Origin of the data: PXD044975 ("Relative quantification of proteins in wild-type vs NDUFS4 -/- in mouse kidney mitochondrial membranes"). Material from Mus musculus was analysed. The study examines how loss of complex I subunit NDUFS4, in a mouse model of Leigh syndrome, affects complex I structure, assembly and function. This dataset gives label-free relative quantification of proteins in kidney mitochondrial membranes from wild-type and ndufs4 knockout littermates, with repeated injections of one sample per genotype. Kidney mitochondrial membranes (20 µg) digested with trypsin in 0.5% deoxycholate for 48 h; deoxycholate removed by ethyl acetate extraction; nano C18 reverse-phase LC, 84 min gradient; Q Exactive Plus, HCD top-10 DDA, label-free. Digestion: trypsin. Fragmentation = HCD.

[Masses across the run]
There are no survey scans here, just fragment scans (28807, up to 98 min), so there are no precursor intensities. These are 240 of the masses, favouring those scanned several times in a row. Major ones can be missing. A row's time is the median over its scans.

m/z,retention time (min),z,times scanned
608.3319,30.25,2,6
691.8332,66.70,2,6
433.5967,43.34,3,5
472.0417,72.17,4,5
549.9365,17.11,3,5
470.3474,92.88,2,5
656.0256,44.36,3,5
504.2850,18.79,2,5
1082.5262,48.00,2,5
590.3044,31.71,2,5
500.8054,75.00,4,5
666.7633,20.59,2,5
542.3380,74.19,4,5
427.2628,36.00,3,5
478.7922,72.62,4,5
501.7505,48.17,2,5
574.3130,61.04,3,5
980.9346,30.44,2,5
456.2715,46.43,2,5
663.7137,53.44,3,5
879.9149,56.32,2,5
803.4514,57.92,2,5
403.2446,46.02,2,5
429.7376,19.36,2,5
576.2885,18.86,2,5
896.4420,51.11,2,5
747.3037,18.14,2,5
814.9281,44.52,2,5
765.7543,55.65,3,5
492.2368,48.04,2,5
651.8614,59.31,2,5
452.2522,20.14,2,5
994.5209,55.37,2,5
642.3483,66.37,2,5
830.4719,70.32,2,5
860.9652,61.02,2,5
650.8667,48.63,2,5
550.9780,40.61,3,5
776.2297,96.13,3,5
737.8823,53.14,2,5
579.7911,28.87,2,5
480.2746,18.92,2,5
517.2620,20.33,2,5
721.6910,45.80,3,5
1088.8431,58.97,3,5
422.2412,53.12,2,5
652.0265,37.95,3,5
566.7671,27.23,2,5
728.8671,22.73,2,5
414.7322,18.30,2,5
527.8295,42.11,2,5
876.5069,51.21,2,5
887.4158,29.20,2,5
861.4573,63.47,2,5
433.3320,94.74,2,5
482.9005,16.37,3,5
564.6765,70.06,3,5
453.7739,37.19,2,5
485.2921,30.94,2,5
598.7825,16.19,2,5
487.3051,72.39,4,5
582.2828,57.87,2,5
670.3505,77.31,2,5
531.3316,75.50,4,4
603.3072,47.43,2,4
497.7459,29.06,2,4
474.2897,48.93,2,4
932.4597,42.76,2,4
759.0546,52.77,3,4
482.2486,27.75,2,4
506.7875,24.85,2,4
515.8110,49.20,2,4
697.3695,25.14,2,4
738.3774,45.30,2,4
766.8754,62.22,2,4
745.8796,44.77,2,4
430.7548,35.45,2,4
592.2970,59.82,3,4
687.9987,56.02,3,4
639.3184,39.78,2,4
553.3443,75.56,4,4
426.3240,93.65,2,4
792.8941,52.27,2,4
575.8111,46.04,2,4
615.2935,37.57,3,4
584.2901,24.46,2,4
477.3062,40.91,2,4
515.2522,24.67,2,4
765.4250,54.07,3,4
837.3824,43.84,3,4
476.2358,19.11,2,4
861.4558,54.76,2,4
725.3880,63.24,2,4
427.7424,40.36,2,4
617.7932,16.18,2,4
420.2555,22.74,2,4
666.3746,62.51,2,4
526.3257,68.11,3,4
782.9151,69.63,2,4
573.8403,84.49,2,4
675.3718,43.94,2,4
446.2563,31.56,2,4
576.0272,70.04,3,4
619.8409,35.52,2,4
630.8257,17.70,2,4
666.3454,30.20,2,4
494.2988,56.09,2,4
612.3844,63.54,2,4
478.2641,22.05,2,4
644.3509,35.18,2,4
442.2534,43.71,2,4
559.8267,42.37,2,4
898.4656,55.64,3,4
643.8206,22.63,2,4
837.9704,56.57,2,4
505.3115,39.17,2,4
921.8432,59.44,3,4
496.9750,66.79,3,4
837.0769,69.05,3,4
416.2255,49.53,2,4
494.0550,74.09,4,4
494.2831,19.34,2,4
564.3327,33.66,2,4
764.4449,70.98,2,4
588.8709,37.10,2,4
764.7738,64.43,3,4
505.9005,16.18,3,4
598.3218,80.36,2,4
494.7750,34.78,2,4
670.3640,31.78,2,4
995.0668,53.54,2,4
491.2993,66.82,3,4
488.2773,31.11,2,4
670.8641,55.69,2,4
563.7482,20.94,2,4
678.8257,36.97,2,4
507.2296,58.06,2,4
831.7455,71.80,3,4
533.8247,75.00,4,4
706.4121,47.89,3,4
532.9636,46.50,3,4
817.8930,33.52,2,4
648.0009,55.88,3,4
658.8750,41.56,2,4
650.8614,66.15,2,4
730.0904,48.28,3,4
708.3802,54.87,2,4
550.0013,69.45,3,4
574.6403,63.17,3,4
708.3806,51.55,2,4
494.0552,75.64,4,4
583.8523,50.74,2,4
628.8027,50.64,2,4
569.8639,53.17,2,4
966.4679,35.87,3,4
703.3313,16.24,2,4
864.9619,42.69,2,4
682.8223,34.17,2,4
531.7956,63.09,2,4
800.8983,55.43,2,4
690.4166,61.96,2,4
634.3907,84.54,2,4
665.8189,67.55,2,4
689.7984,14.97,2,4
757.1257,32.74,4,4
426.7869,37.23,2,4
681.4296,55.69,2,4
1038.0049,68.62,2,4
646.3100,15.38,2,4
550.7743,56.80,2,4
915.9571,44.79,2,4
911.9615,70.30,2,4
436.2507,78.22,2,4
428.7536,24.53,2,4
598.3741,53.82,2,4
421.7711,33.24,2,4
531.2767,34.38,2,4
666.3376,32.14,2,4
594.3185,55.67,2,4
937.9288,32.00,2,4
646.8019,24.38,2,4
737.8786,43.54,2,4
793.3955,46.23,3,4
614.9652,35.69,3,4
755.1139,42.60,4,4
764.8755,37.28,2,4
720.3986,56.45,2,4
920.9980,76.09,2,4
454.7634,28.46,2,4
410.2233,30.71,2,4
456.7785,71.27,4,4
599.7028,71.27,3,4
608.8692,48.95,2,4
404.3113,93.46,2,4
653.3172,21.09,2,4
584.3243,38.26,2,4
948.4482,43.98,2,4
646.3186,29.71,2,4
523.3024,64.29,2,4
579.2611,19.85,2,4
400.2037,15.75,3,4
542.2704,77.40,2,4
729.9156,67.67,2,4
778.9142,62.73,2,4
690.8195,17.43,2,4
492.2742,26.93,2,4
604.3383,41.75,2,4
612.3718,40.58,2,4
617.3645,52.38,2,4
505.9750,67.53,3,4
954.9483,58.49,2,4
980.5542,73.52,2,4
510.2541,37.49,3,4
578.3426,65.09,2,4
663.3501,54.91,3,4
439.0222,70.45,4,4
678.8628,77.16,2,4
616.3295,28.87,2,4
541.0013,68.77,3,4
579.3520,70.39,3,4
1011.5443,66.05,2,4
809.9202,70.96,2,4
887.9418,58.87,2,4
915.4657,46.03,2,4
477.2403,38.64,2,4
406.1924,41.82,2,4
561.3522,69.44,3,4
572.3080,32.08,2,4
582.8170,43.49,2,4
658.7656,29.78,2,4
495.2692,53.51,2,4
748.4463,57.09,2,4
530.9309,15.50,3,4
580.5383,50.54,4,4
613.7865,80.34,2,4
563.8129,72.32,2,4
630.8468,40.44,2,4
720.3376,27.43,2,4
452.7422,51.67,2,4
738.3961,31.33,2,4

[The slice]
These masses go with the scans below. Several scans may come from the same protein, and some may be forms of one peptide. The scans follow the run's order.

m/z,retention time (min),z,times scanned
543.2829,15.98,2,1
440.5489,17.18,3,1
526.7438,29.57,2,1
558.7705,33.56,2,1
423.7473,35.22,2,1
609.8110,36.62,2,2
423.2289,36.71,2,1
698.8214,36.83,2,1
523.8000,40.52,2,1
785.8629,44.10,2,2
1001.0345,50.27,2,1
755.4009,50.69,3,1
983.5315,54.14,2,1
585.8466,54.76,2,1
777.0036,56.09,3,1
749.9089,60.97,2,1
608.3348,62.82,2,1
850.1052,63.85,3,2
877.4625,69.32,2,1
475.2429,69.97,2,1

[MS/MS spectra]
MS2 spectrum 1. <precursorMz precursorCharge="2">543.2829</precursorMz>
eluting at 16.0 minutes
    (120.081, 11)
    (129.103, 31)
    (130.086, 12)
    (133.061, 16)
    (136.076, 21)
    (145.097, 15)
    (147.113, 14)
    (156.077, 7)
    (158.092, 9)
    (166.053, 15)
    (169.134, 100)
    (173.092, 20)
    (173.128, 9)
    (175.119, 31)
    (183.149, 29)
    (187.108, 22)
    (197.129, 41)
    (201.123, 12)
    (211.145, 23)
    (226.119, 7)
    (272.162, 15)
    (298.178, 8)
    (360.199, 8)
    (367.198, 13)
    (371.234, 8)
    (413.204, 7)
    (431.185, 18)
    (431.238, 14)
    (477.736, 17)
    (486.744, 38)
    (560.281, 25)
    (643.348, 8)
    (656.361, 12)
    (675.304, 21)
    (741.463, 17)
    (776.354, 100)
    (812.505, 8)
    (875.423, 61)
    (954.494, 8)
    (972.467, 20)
Ions assigned: y1 (175.119) | y3 (360.199) | y4 (431.238) | y5 (560.281) | y6 (675.304) | y7 (776.354) | y8 (875.423) | y9 (972.467) | y9^2 (486.744) | b2 (211.145) | y1-17 (158.092) | y9-18^2 (477.736) | a2 (183.149) | int PV-28 (169.134) | int VT-28 (173.128) | int PV (197.129) | int VT (201.123) | int PVT (298.178) | int PVTD (413.204)
Possible sequences:
1) IPVTDEAGQR (confidence 0.99)

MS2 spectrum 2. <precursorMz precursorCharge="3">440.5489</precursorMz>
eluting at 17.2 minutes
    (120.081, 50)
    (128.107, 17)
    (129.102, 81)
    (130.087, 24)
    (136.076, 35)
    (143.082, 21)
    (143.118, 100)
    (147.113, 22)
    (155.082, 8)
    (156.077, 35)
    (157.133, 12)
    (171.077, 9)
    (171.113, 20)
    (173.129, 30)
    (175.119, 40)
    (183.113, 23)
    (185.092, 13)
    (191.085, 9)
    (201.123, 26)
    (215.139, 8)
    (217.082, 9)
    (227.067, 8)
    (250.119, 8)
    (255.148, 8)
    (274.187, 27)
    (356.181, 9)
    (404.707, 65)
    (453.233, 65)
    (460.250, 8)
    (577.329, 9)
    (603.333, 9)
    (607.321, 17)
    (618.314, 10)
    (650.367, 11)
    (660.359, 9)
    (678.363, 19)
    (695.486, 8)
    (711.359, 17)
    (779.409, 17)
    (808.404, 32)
Ions assigned: y1 (175.119) | y2 (274.187) | y4 (460.250) | y7 (711.359) | y7^2 (356.181) | y8 (808.404) | y8^2 (404.707) | y9^2 (453.233) | b2 (171.113) | a2 (143.118) | int PG (155.082)
Possible sequences:
1) GLEDPPGGHGEVR (confidence 0.99)

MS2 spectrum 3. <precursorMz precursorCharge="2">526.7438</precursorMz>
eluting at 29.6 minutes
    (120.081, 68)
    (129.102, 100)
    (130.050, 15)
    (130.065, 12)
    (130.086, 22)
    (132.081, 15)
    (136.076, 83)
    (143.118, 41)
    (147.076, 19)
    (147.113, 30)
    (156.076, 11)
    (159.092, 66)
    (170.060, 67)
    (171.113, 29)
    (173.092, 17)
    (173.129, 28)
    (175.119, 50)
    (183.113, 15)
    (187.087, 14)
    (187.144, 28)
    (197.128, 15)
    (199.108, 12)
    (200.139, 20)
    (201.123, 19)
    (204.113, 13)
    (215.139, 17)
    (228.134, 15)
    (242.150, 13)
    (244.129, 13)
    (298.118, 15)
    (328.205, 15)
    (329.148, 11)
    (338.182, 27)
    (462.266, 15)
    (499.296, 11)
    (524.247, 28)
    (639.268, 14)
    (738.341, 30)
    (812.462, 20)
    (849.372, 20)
Ions assigned: y1 (175.119) | y2 (338.182) | y4 (524.247) | y5 (639.268) | y6 (738.341) | y7-17 (849.372) | b2-17 (298.118) | immonium Y (136.076) | immonium W (159.092)
Possible sequences:
1) WQVDGEYR (confidence 0.99)

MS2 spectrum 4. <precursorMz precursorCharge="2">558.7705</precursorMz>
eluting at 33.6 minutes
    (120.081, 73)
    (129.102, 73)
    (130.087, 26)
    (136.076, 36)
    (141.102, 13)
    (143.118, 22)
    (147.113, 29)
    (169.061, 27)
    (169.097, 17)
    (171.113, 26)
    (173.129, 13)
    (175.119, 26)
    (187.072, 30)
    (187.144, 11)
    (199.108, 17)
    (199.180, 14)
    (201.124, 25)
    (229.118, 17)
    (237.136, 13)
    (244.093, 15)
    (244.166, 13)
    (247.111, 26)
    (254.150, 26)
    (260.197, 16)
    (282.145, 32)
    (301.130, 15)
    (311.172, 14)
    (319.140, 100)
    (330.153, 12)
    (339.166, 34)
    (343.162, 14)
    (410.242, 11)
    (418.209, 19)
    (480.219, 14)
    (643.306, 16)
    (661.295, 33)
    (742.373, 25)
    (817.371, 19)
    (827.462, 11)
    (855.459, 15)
Ions assigned: y2 (319.140) | y3 (418.209) | y5 (661.295) | b2 (187.072) | y2-18 (301.130) | b2-18 (169.061) | b3-18 (282.145) | b4-18 (339.166) | int VNE (343.162) | int NEVH (480.219) | immonium Y (136.076)
Possible sequences:
1) EGLGVNEVHY (confidence 0.99)

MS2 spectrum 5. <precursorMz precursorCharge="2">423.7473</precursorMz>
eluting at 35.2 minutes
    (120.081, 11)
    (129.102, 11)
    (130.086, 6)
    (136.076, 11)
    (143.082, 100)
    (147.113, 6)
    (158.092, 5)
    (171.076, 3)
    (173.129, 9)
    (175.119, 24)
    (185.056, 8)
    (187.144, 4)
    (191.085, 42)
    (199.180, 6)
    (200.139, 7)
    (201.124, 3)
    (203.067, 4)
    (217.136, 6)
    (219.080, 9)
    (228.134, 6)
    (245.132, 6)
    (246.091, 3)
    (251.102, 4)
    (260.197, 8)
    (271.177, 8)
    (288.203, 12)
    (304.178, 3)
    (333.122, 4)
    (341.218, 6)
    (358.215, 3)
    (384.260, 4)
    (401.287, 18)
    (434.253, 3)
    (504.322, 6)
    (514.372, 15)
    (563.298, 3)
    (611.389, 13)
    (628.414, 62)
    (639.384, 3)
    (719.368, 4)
Ions assigned: y1 (175.119) | y2 (288.203) | y3 (401.287) | y4 (514.372) | y5 (628.414) | b2 (219.080) | b3 (333.122) | y1-17 (158.092) | y2-17 (271.177) | y3-17 (384.260) | y5-17 (611.389) | a2 (191.085) | int NL-28 (200.139) | int NL (228.134) | int MN (246.091) | int NLL (341.218)
Possible sequences:
1) SMNLLLR (confidence 0.99)

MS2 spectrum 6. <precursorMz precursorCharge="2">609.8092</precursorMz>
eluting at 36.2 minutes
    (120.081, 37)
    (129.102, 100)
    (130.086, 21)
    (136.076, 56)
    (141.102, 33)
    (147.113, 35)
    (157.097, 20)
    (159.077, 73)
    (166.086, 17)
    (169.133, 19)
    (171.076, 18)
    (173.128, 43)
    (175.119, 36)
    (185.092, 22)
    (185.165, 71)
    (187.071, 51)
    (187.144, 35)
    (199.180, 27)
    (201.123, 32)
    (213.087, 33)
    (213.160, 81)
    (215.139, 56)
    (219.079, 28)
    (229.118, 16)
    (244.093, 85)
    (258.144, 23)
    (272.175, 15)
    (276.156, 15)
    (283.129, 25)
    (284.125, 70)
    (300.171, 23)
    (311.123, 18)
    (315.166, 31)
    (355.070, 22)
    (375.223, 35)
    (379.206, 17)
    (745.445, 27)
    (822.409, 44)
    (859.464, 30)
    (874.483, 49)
Ions assigned: y1 (175.119) | y6 (822.409) | b2 (213.087) | b3 (284.125) | a2 (185.092) | immonium Y (136.076)
Possible sequences:
1) DPAINEYLQR (confidence 0.60)

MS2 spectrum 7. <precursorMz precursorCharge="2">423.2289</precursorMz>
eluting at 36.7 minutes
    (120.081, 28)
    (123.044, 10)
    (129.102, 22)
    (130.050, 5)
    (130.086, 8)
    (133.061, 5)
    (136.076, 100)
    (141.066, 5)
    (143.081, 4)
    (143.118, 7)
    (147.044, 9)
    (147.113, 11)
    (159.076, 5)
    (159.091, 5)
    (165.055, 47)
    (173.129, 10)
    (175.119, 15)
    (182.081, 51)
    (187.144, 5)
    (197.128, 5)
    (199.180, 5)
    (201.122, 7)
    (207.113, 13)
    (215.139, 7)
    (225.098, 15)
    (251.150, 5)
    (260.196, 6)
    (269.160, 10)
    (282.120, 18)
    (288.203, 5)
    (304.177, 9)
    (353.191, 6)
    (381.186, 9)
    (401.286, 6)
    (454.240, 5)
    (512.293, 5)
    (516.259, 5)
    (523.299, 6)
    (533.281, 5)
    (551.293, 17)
Ions assigned: y1 (182.081) | b2 (225.098) | b3 (282.120) | b4 (381.186) | b6 (551.293) | b6-18 (533.281) | a4 (353.191) | a6 (523.299) | immonium Y (136.076)
Possible sequences:
1) SHGVLGLY (confidence 0.98)

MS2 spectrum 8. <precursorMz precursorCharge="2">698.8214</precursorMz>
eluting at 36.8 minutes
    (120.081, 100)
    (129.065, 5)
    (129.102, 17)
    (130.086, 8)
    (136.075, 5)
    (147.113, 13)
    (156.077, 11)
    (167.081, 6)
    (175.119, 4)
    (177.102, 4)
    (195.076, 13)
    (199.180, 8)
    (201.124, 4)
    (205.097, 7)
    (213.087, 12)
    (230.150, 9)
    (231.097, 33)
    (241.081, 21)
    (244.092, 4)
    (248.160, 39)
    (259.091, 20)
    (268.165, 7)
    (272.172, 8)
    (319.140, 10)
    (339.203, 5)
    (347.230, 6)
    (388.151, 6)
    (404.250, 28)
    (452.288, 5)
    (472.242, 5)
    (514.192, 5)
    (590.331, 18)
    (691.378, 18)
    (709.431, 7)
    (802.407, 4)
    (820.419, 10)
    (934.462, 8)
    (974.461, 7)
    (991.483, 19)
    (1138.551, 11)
Ions assigned: y1 (147.113) | y2 (248.160) | y3 (347.230) | y4 (404.250) | y5 (590.331) | y6 (691.378) | y7 (820.419) | y8 (934.462) | y9 (991.483) | y10 (1138.551) | b2 (259.091) | y1-18 (129.102) | y1-17 (130.086) | y2-18 (230.150) | y7-18 (802.407) | y9-17 (974.461) | b2-18 (241.081) | b3-18 (388.151) | a2 (231.097) | int FG-28 (177.102) | int VT (201.124) | int FG (205.097) | int NE (244.092) | int FGN (319.140) | immonium F (120.081)
Possible sequences:
1) EEFGNETWGVTK (confidence 0.99)

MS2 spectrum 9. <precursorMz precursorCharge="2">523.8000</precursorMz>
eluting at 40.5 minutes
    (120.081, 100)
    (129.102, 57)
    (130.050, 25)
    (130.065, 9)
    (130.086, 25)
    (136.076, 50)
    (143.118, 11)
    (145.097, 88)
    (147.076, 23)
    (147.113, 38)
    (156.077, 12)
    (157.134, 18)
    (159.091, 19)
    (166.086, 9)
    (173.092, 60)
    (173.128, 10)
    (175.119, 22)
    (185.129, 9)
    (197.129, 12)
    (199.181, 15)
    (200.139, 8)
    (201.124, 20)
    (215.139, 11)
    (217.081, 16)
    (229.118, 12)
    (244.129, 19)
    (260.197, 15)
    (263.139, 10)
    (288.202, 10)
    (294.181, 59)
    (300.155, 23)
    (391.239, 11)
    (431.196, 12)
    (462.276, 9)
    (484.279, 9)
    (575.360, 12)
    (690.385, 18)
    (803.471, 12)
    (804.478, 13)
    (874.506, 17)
Ions assigned: y1 (147.113) | y2 (260.197) | y3 (391.239) | y4 (462.276) | y5 (575.360) | y6 (690.385) | y7 (803.471) | y8 (874.506) | b2 (173.092) | b3 (244.129) | y1-18 (129.102) | y1-17 (130.086) | a2 (145.097) | int ALD (300.155) | int DIAM (431.196)
Possible sequences:
1) TAALDIAMIK (confidence 0.99)

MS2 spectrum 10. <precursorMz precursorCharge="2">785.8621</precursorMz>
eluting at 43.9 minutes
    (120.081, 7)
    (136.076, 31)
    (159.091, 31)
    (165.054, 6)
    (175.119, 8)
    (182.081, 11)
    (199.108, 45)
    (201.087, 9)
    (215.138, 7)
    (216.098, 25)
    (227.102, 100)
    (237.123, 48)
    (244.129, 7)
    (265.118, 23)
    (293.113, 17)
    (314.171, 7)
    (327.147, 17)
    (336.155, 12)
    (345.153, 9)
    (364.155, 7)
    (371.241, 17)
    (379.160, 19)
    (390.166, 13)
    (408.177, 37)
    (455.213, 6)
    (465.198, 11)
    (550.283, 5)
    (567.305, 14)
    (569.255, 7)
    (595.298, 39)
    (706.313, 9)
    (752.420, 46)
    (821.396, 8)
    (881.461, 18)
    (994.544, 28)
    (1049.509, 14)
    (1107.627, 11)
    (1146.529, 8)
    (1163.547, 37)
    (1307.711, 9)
Ions assigned: y1 (182.081) | y3 (408.177) | b3 (345.153) | b5 (595.298) | b7 (821.396) | b9 (1049.509) | b10 (1163.547) | y2-18 (293.113) | y3-18 (390.166) | b3-18 (327.147) | b10-17 (1146.529) | a5 (567.305) | int PEID (455.213) | int PEIDN (569.255) | immonium Y (136.076) | immonium W (159.091)
Possible sequences:
1) GTWIHPEIDNPEY (confidence 0.99)

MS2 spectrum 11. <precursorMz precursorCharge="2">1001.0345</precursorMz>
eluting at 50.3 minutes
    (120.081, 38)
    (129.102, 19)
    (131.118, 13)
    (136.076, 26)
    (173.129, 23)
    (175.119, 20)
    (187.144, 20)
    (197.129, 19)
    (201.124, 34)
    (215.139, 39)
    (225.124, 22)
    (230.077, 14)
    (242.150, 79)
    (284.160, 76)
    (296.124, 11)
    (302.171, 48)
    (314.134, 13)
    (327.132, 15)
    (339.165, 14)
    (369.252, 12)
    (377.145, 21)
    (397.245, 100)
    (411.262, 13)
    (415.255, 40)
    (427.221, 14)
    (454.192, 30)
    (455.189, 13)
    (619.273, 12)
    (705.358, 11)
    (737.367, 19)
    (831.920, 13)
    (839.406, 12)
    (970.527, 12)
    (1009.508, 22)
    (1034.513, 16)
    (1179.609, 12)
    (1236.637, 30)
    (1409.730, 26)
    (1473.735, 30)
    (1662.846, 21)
Ions assigned: y10 (1034.513) | y15 (1473.735) | y15^2 (737.367) | b2 (201.124) | b3 (302.171) | b4 (415.255) | y1-18 (129.102) | y10-64 (970.527) | y15-64 (1409.730) | b3-18 (284.160) | b4-18 (397.245) | a2 (173.129) | int GDG (230.077) | int PGDG (327.132) | int PEIS (427.221)
Possible sequences:
1) TVTLIPGDGIGPEISASVM[Oxidation]K (confidence 0.85)

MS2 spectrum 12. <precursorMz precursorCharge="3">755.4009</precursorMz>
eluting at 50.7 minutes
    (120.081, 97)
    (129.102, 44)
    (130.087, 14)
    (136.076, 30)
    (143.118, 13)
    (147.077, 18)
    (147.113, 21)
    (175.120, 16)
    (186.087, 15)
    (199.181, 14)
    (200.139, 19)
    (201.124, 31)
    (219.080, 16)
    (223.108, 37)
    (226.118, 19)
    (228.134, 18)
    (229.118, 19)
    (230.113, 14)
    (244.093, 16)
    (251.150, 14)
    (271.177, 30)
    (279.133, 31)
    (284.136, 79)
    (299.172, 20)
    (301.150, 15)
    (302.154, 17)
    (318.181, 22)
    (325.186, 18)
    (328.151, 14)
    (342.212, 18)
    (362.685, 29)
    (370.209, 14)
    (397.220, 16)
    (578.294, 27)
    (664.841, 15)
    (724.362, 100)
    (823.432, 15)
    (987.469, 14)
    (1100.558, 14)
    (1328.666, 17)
Ions assigned: y1 (147.077) | y2 (284.136) | y3 (397.220) | y6 (724.362) | y6^2 (362.685) | y7 (823.432) | b3 (186.087) | b4 (299.172) | b5 (370.209) | b11 (987.469) | b12 (1100.558) | b14 (1328.666) | b14^2 (664.841) | a4 (271.177) | a5 (342.212) | int GGL (228.134) | int GDK (301.150) | int PTE (328.151) | int PTEIH (578.294)
Possible sequences:
1) AGGLATTGDKDILDIVPTEIHQ (confidence 0.99)

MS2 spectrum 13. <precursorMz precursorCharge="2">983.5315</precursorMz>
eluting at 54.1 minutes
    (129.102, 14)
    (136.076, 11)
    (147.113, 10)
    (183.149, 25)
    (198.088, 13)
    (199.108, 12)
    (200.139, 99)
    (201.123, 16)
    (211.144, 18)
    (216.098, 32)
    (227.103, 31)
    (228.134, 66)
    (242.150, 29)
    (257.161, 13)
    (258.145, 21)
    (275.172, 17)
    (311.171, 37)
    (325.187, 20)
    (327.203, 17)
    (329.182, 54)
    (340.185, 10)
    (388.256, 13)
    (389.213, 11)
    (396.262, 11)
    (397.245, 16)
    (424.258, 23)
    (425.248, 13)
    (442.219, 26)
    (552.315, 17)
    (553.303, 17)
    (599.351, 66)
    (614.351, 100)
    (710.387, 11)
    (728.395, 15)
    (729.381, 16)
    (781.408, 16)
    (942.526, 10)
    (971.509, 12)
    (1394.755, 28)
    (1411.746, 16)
Ions assigned: y1 (147.113) | y2 (275.172) | y3 (389.213) | y5 (599.351) | y6 (728.395) | y8 (942.526) | y13 (1411.746) | b2 (228.134) | b3 (327.203) | y1-18 (129.102) | y2-18 (257.161) | y2-17 (258.145) | y6-18 (710.387) | a2 (200.139) | int PLN (325.187) | int IEP (340.185)
Possible sequences:
1) NIVDIGPDSLTIEPLNQK (confidence 0.99)

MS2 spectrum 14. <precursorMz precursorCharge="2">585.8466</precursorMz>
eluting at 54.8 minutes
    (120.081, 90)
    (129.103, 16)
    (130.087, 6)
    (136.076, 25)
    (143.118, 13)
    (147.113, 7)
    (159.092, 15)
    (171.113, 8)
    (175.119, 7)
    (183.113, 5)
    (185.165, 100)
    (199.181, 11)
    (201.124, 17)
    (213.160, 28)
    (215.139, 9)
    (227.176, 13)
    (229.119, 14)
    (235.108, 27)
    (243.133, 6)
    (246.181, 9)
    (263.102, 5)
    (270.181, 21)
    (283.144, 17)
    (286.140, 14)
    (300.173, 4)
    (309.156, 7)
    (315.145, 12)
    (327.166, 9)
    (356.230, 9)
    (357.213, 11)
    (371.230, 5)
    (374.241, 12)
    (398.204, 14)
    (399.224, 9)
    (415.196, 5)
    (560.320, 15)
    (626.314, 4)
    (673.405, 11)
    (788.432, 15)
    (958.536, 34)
Ions assigned: y1 (147.113) | y2 (246.181) | y3 (374.241) | y4 (560.320) | y5 (673.405) | y6 (788.432) | y8 (958.536) | b2 (213.160) | b3 (270.181) | y1-18 (129.103) | y1-17 (130.087) | y3-18 (356.230) | y3-17 (357.213) | a2 (185.165) | int LG-28 (143.118) | int LG (171.113) | int LD-28 (201.124) | int LD (229.119) | int GLD (286.140) | int LW (300.173) | int WQ (315.145) | int LGLD (399.224) | int DLW (415.196) | immonium W (159.092)
Possible sequences:
1) VLGLDLWQVK (confidence 0.99)

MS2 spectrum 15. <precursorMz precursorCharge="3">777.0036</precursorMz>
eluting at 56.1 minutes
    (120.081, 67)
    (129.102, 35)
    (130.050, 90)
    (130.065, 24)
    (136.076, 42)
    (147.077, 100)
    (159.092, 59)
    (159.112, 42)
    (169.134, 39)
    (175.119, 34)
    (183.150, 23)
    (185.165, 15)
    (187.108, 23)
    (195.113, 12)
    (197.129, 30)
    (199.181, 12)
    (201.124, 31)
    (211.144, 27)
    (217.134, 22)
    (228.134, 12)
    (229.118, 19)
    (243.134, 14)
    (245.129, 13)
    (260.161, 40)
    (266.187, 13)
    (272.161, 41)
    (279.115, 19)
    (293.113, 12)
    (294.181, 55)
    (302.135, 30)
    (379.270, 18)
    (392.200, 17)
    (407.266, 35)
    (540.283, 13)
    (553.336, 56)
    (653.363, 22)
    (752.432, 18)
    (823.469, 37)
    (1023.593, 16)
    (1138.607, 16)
Ions assigned: y1 (147.077) | y2 (260.161) | y5 (553.336) | y1-17 (130.050) | y2-17 (243.134) | int PPV (294.181) | int PPVI (407.266) | immonium W (159.092)
Possible sequences:
1) KPEDWDEEMDGEWEPPVIQ (confidence 0.60)

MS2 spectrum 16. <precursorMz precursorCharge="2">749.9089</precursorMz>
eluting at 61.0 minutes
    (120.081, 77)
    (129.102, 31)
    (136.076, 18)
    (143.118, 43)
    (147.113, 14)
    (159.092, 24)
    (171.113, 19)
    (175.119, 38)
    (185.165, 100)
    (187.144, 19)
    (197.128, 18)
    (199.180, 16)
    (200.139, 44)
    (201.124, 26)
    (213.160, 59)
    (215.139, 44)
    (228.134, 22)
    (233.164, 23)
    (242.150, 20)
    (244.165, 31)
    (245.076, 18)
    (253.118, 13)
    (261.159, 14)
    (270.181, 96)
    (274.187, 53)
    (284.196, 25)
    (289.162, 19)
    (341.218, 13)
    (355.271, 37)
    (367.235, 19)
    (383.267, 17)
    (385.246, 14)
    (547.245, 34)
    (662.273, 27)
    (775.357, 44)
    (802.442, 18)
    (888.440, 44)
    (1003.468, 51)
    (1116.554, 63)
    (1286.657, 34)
Ions assigned: y1 (175.119) | y2 (289.162) | y4 (547.245) | y5 (662.273) | y6 (775.357) | y7 (888.440) | y8 (1003.468) | y9 (1116.554) | y11 (1286.657) | b2 (213.160) | b3 (270.181) | b4 (383.267) | a2 (185.165) | a4 (355.271) | int GI-28 (143.118) | int GI (171.113) | int DE (245.076) | int GIL (284.196)
Possible sequences:
1) LVGILDILDEENR (confidence 0.99)

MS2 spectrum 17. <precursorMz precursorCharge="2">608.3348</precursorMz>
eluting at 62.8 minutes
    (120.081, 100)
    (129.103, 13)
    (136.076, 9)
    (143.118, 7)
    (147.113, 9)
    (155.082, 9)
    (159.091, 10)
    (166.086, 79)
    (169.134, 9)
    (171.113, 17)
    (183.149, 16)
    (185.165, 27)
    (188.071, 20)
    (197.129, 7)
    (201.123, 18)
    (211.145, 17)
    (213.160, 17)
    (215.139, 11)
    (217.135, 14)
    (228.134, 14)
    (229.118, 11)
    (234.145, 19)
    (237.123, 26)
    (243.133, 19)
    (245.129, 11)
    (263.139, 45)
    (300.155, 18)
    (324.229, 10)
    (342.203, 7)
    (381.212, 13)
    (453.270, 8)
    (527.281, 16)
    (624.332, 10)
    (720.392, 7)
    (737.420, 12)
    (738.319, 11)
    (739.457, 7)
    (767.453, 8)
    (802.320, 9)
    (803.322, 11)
Ions assigned: y1 (166.086) | y2 (237.123) | b2 (213.160) | b3 (342.203) | b5 (527.281) | b6 (624.332) | b7 (737.420) | b7-17 (720.392) | a2 (185.165) | int PL-28 (183.149) | int VE-28 (201.123) | int PL (211.145) | int LE-28 (215.139) | int VE (229.118) | int LE (243.133) | int VEA (300.155) | int PLL (324.229) | int PLLE (453.270) | immonium F (120.081)
Possible sequences:
1) IVEANPLLEAF (confidence 0.99)

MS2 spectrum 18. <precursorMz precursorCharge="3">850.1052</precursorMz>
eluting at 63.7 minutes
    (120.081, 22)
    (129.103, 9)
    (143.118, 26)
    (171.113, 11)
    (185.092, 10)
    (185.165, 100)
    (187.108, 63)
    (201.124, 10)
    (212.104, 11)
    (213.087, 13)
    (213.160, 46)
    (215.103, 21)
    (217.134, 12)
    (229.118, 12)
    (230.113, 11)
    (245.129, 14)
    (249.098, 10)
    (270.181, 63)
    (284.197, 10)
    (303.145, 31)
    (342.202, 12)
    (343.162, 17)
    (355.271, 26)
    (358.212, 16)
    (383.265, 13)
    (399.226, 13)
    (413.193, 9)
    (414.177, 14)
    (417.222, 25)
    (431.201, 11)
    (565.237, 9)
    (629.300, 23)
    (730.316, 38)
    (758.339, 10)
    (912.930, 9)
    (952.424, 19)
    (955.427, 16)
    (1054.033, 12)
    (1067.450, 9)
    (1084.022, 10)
Relative to scan 16, this peptide measures about 1049.49 Da heavier. Recurring here: that scan's b2, b3 and b4.
Ions assigned: y2 (303.145) | y3 (431.201) | y6 (730.316) | y8 (955.427) | y15^2 (912.930) | b2 (213.160) | b3 (270.181) | b4 (383.265) | y3-18 (413.193) | y3-17 (414.177) | a2 (185.165) | a4 (355.271) | int GI-28 (143.118) | int GI (171.113) | int PS (185.092) | int LD-28 (201.124) | int LD (229.118) | int GIL (284.197) | int ILD (342.202) | int GILD (399.226) | int PSDQH (565.237) | immonium F (120.081)
Possible sequences:
1) LVGILDILDEENRLPQPSDQHF (confidence 0.90)

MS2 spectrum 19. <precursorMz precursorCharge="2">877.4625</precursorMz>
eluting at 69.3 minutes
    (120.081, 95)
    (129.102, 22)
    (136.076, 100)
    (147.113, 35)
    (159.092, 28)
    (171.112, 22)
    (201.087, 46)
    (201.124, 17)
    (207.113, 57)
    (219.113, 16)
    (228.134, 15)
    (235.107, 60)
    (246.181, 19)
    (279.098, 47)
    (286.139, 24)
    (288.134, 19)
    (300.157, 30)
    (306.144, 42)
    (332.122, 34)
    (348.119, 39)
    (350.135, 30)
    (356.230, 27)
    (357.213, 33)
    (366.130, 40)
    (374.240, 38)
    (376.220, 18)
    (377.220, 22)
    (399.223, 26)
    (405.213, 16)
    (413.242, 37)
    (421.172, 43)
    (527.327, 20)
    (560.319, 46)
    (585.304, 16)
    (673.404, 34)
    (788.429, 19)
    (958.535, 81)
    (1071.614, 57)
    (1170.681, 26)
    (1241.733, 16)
Compared with scan 14, this peptide measures about 583.23 Da heavier. The peaks in common include that scan's y1, y2, y3, y4, y5, y6 and y8.
Ions assigned: y1 (147.113) | y2 (246.181) | y3 (374.240) | y4 (560.319) | y5 (673.404) | y6 (788.429) | y8 (958.535) | y9 (1071.614) | y10 (1170.681) | y11 (1241.733) | b2 (279.098) | b3 (366.130) | y1-18 (129.102) | y3-18 (356.230) | y3-17 (357.213) | b3-18 (348.119) | int AV (171.112) | int SF-28 (207.113) | int FA (219.113) | int QV (228.134) | int SF (235.107) | int GLD (286.139) | int SFA-18 (288.134) | int SFA (306.144) | int DSF-18 (332.122) | int DSF (350.135) | int LGLD (399.223) | int SFAV (405.213) | int DSFA (421.172) | immonium F (120.081) | immonium Y (136.076) | immonium W (159.092)
Possible sequences:
1) YDSFAVLGLDLWQVK (confidence 0.99)

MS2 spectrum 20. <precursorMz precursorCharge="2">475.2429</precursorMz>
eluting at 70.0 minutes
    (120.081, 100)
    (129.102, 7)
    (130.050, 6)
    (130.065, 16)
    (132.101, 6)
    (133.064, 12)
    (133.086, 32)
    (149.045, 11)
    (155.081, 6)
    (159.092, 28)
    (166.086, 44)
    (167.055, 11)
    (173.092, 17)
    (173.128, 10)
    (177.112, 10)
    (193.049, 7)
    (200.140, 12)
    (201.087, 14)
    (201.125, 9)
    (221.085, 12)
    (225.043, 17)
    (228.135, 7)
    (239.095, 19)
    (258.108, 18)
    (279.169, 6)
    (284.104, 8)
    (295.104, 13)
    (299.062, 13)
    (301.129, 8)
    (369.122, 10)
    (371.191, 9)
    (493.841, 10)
Ions assigned: y1 (166.086) | y2 (279.169) | b2 (201.087) | b3 (258.108) | b4 (371.191) | a2 (173.092) | int NL-28 (200.140) | int NL (228.135) | int WN (301.129) | immonium F (120.081) | immonium W (159.092)
Possible sequences:
1) AEGLWNLF (confidence 0.98)

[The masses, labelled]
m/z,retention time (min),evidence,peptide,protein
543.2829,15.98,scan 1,IPVTDEAGQR,Sfxn3
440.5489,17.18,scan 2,GLEDPPGGHGEVR,Acad10
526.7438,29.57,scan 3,WQVDGEYR,Tomm40
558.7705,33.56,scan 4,EGLGVNEVHY,Myo6
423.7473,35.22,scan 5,SMNLLLR,Idh3a
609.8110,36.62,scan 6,DPAINEYLQR (uncertain),"Fbp1, if the peptide is right"
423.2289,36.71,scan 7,SHGVLGLY,Slc25a1
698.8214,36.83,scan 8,EEFGNETWGVTK,Calr
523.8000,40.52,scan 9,TAALDIAMIK,Acad10
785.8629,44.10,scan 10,GTWIHPEIDNPEY,Calr
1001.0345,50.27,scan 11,TVTLIPGDGIGPEISASVM[Oxidation]K,Idh3a
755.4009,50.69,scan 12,AGGLATTGDKDILDIVPTEIHQ,Fbp1
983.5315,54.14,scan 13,NIVDIGPDSLTIEPLNQK,Myo6
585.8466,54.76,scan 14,VLGLDLWQVK,Calr
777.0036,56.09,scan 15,KPEDWDEEMDGEWEPPVIQ (uncertain),"Calr, if the peptide is right"
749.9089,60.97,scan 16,LVGILDILDEENR,Myo6
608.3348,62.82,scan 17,IVEANPLLEAF,Myo6
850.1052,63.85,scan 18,LVGILDILDEENRLPQPSDQHF,Myo6
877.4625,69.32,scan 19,YDSFAVLGLDLWQVK,Calr
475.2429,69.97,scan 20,AEGLWNLF,Acad10 (or a close relative)

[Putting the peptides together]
- Scans 2, 9 and 20: 3 peptides of Acyl-CoA dehydrogenase family member 10 (Acad10, Q8K370). These scans cover residues 710-717, 876-888 and 988-997 of its 1069 residues. 1 of the peptides could also come from a close relative.
- Scans 4, 13, 16, 17 and 18: 5 peptides of Unconventional myosin-VI (Myo6, Q64331). These scans cover residues 20-37, 182-192, 499-508 and 522-543 of its 1262 residues.
- Scans 5 and 11: 2 peptides of Isocitrate dehydrogenase [NAD] subunit alpha, mitochondrial (Idh3a, Q9D6R2). These scans cover residues 33-52 and 109-115 of its 366 residues.
- Scans 8, 10, 14 and 19: 4 peptides of Calreticulin (Calr, P14211). These scans cover residues 287-299, 308-322 and 340-351 of its 416 residues. Scan 15 may belong here too.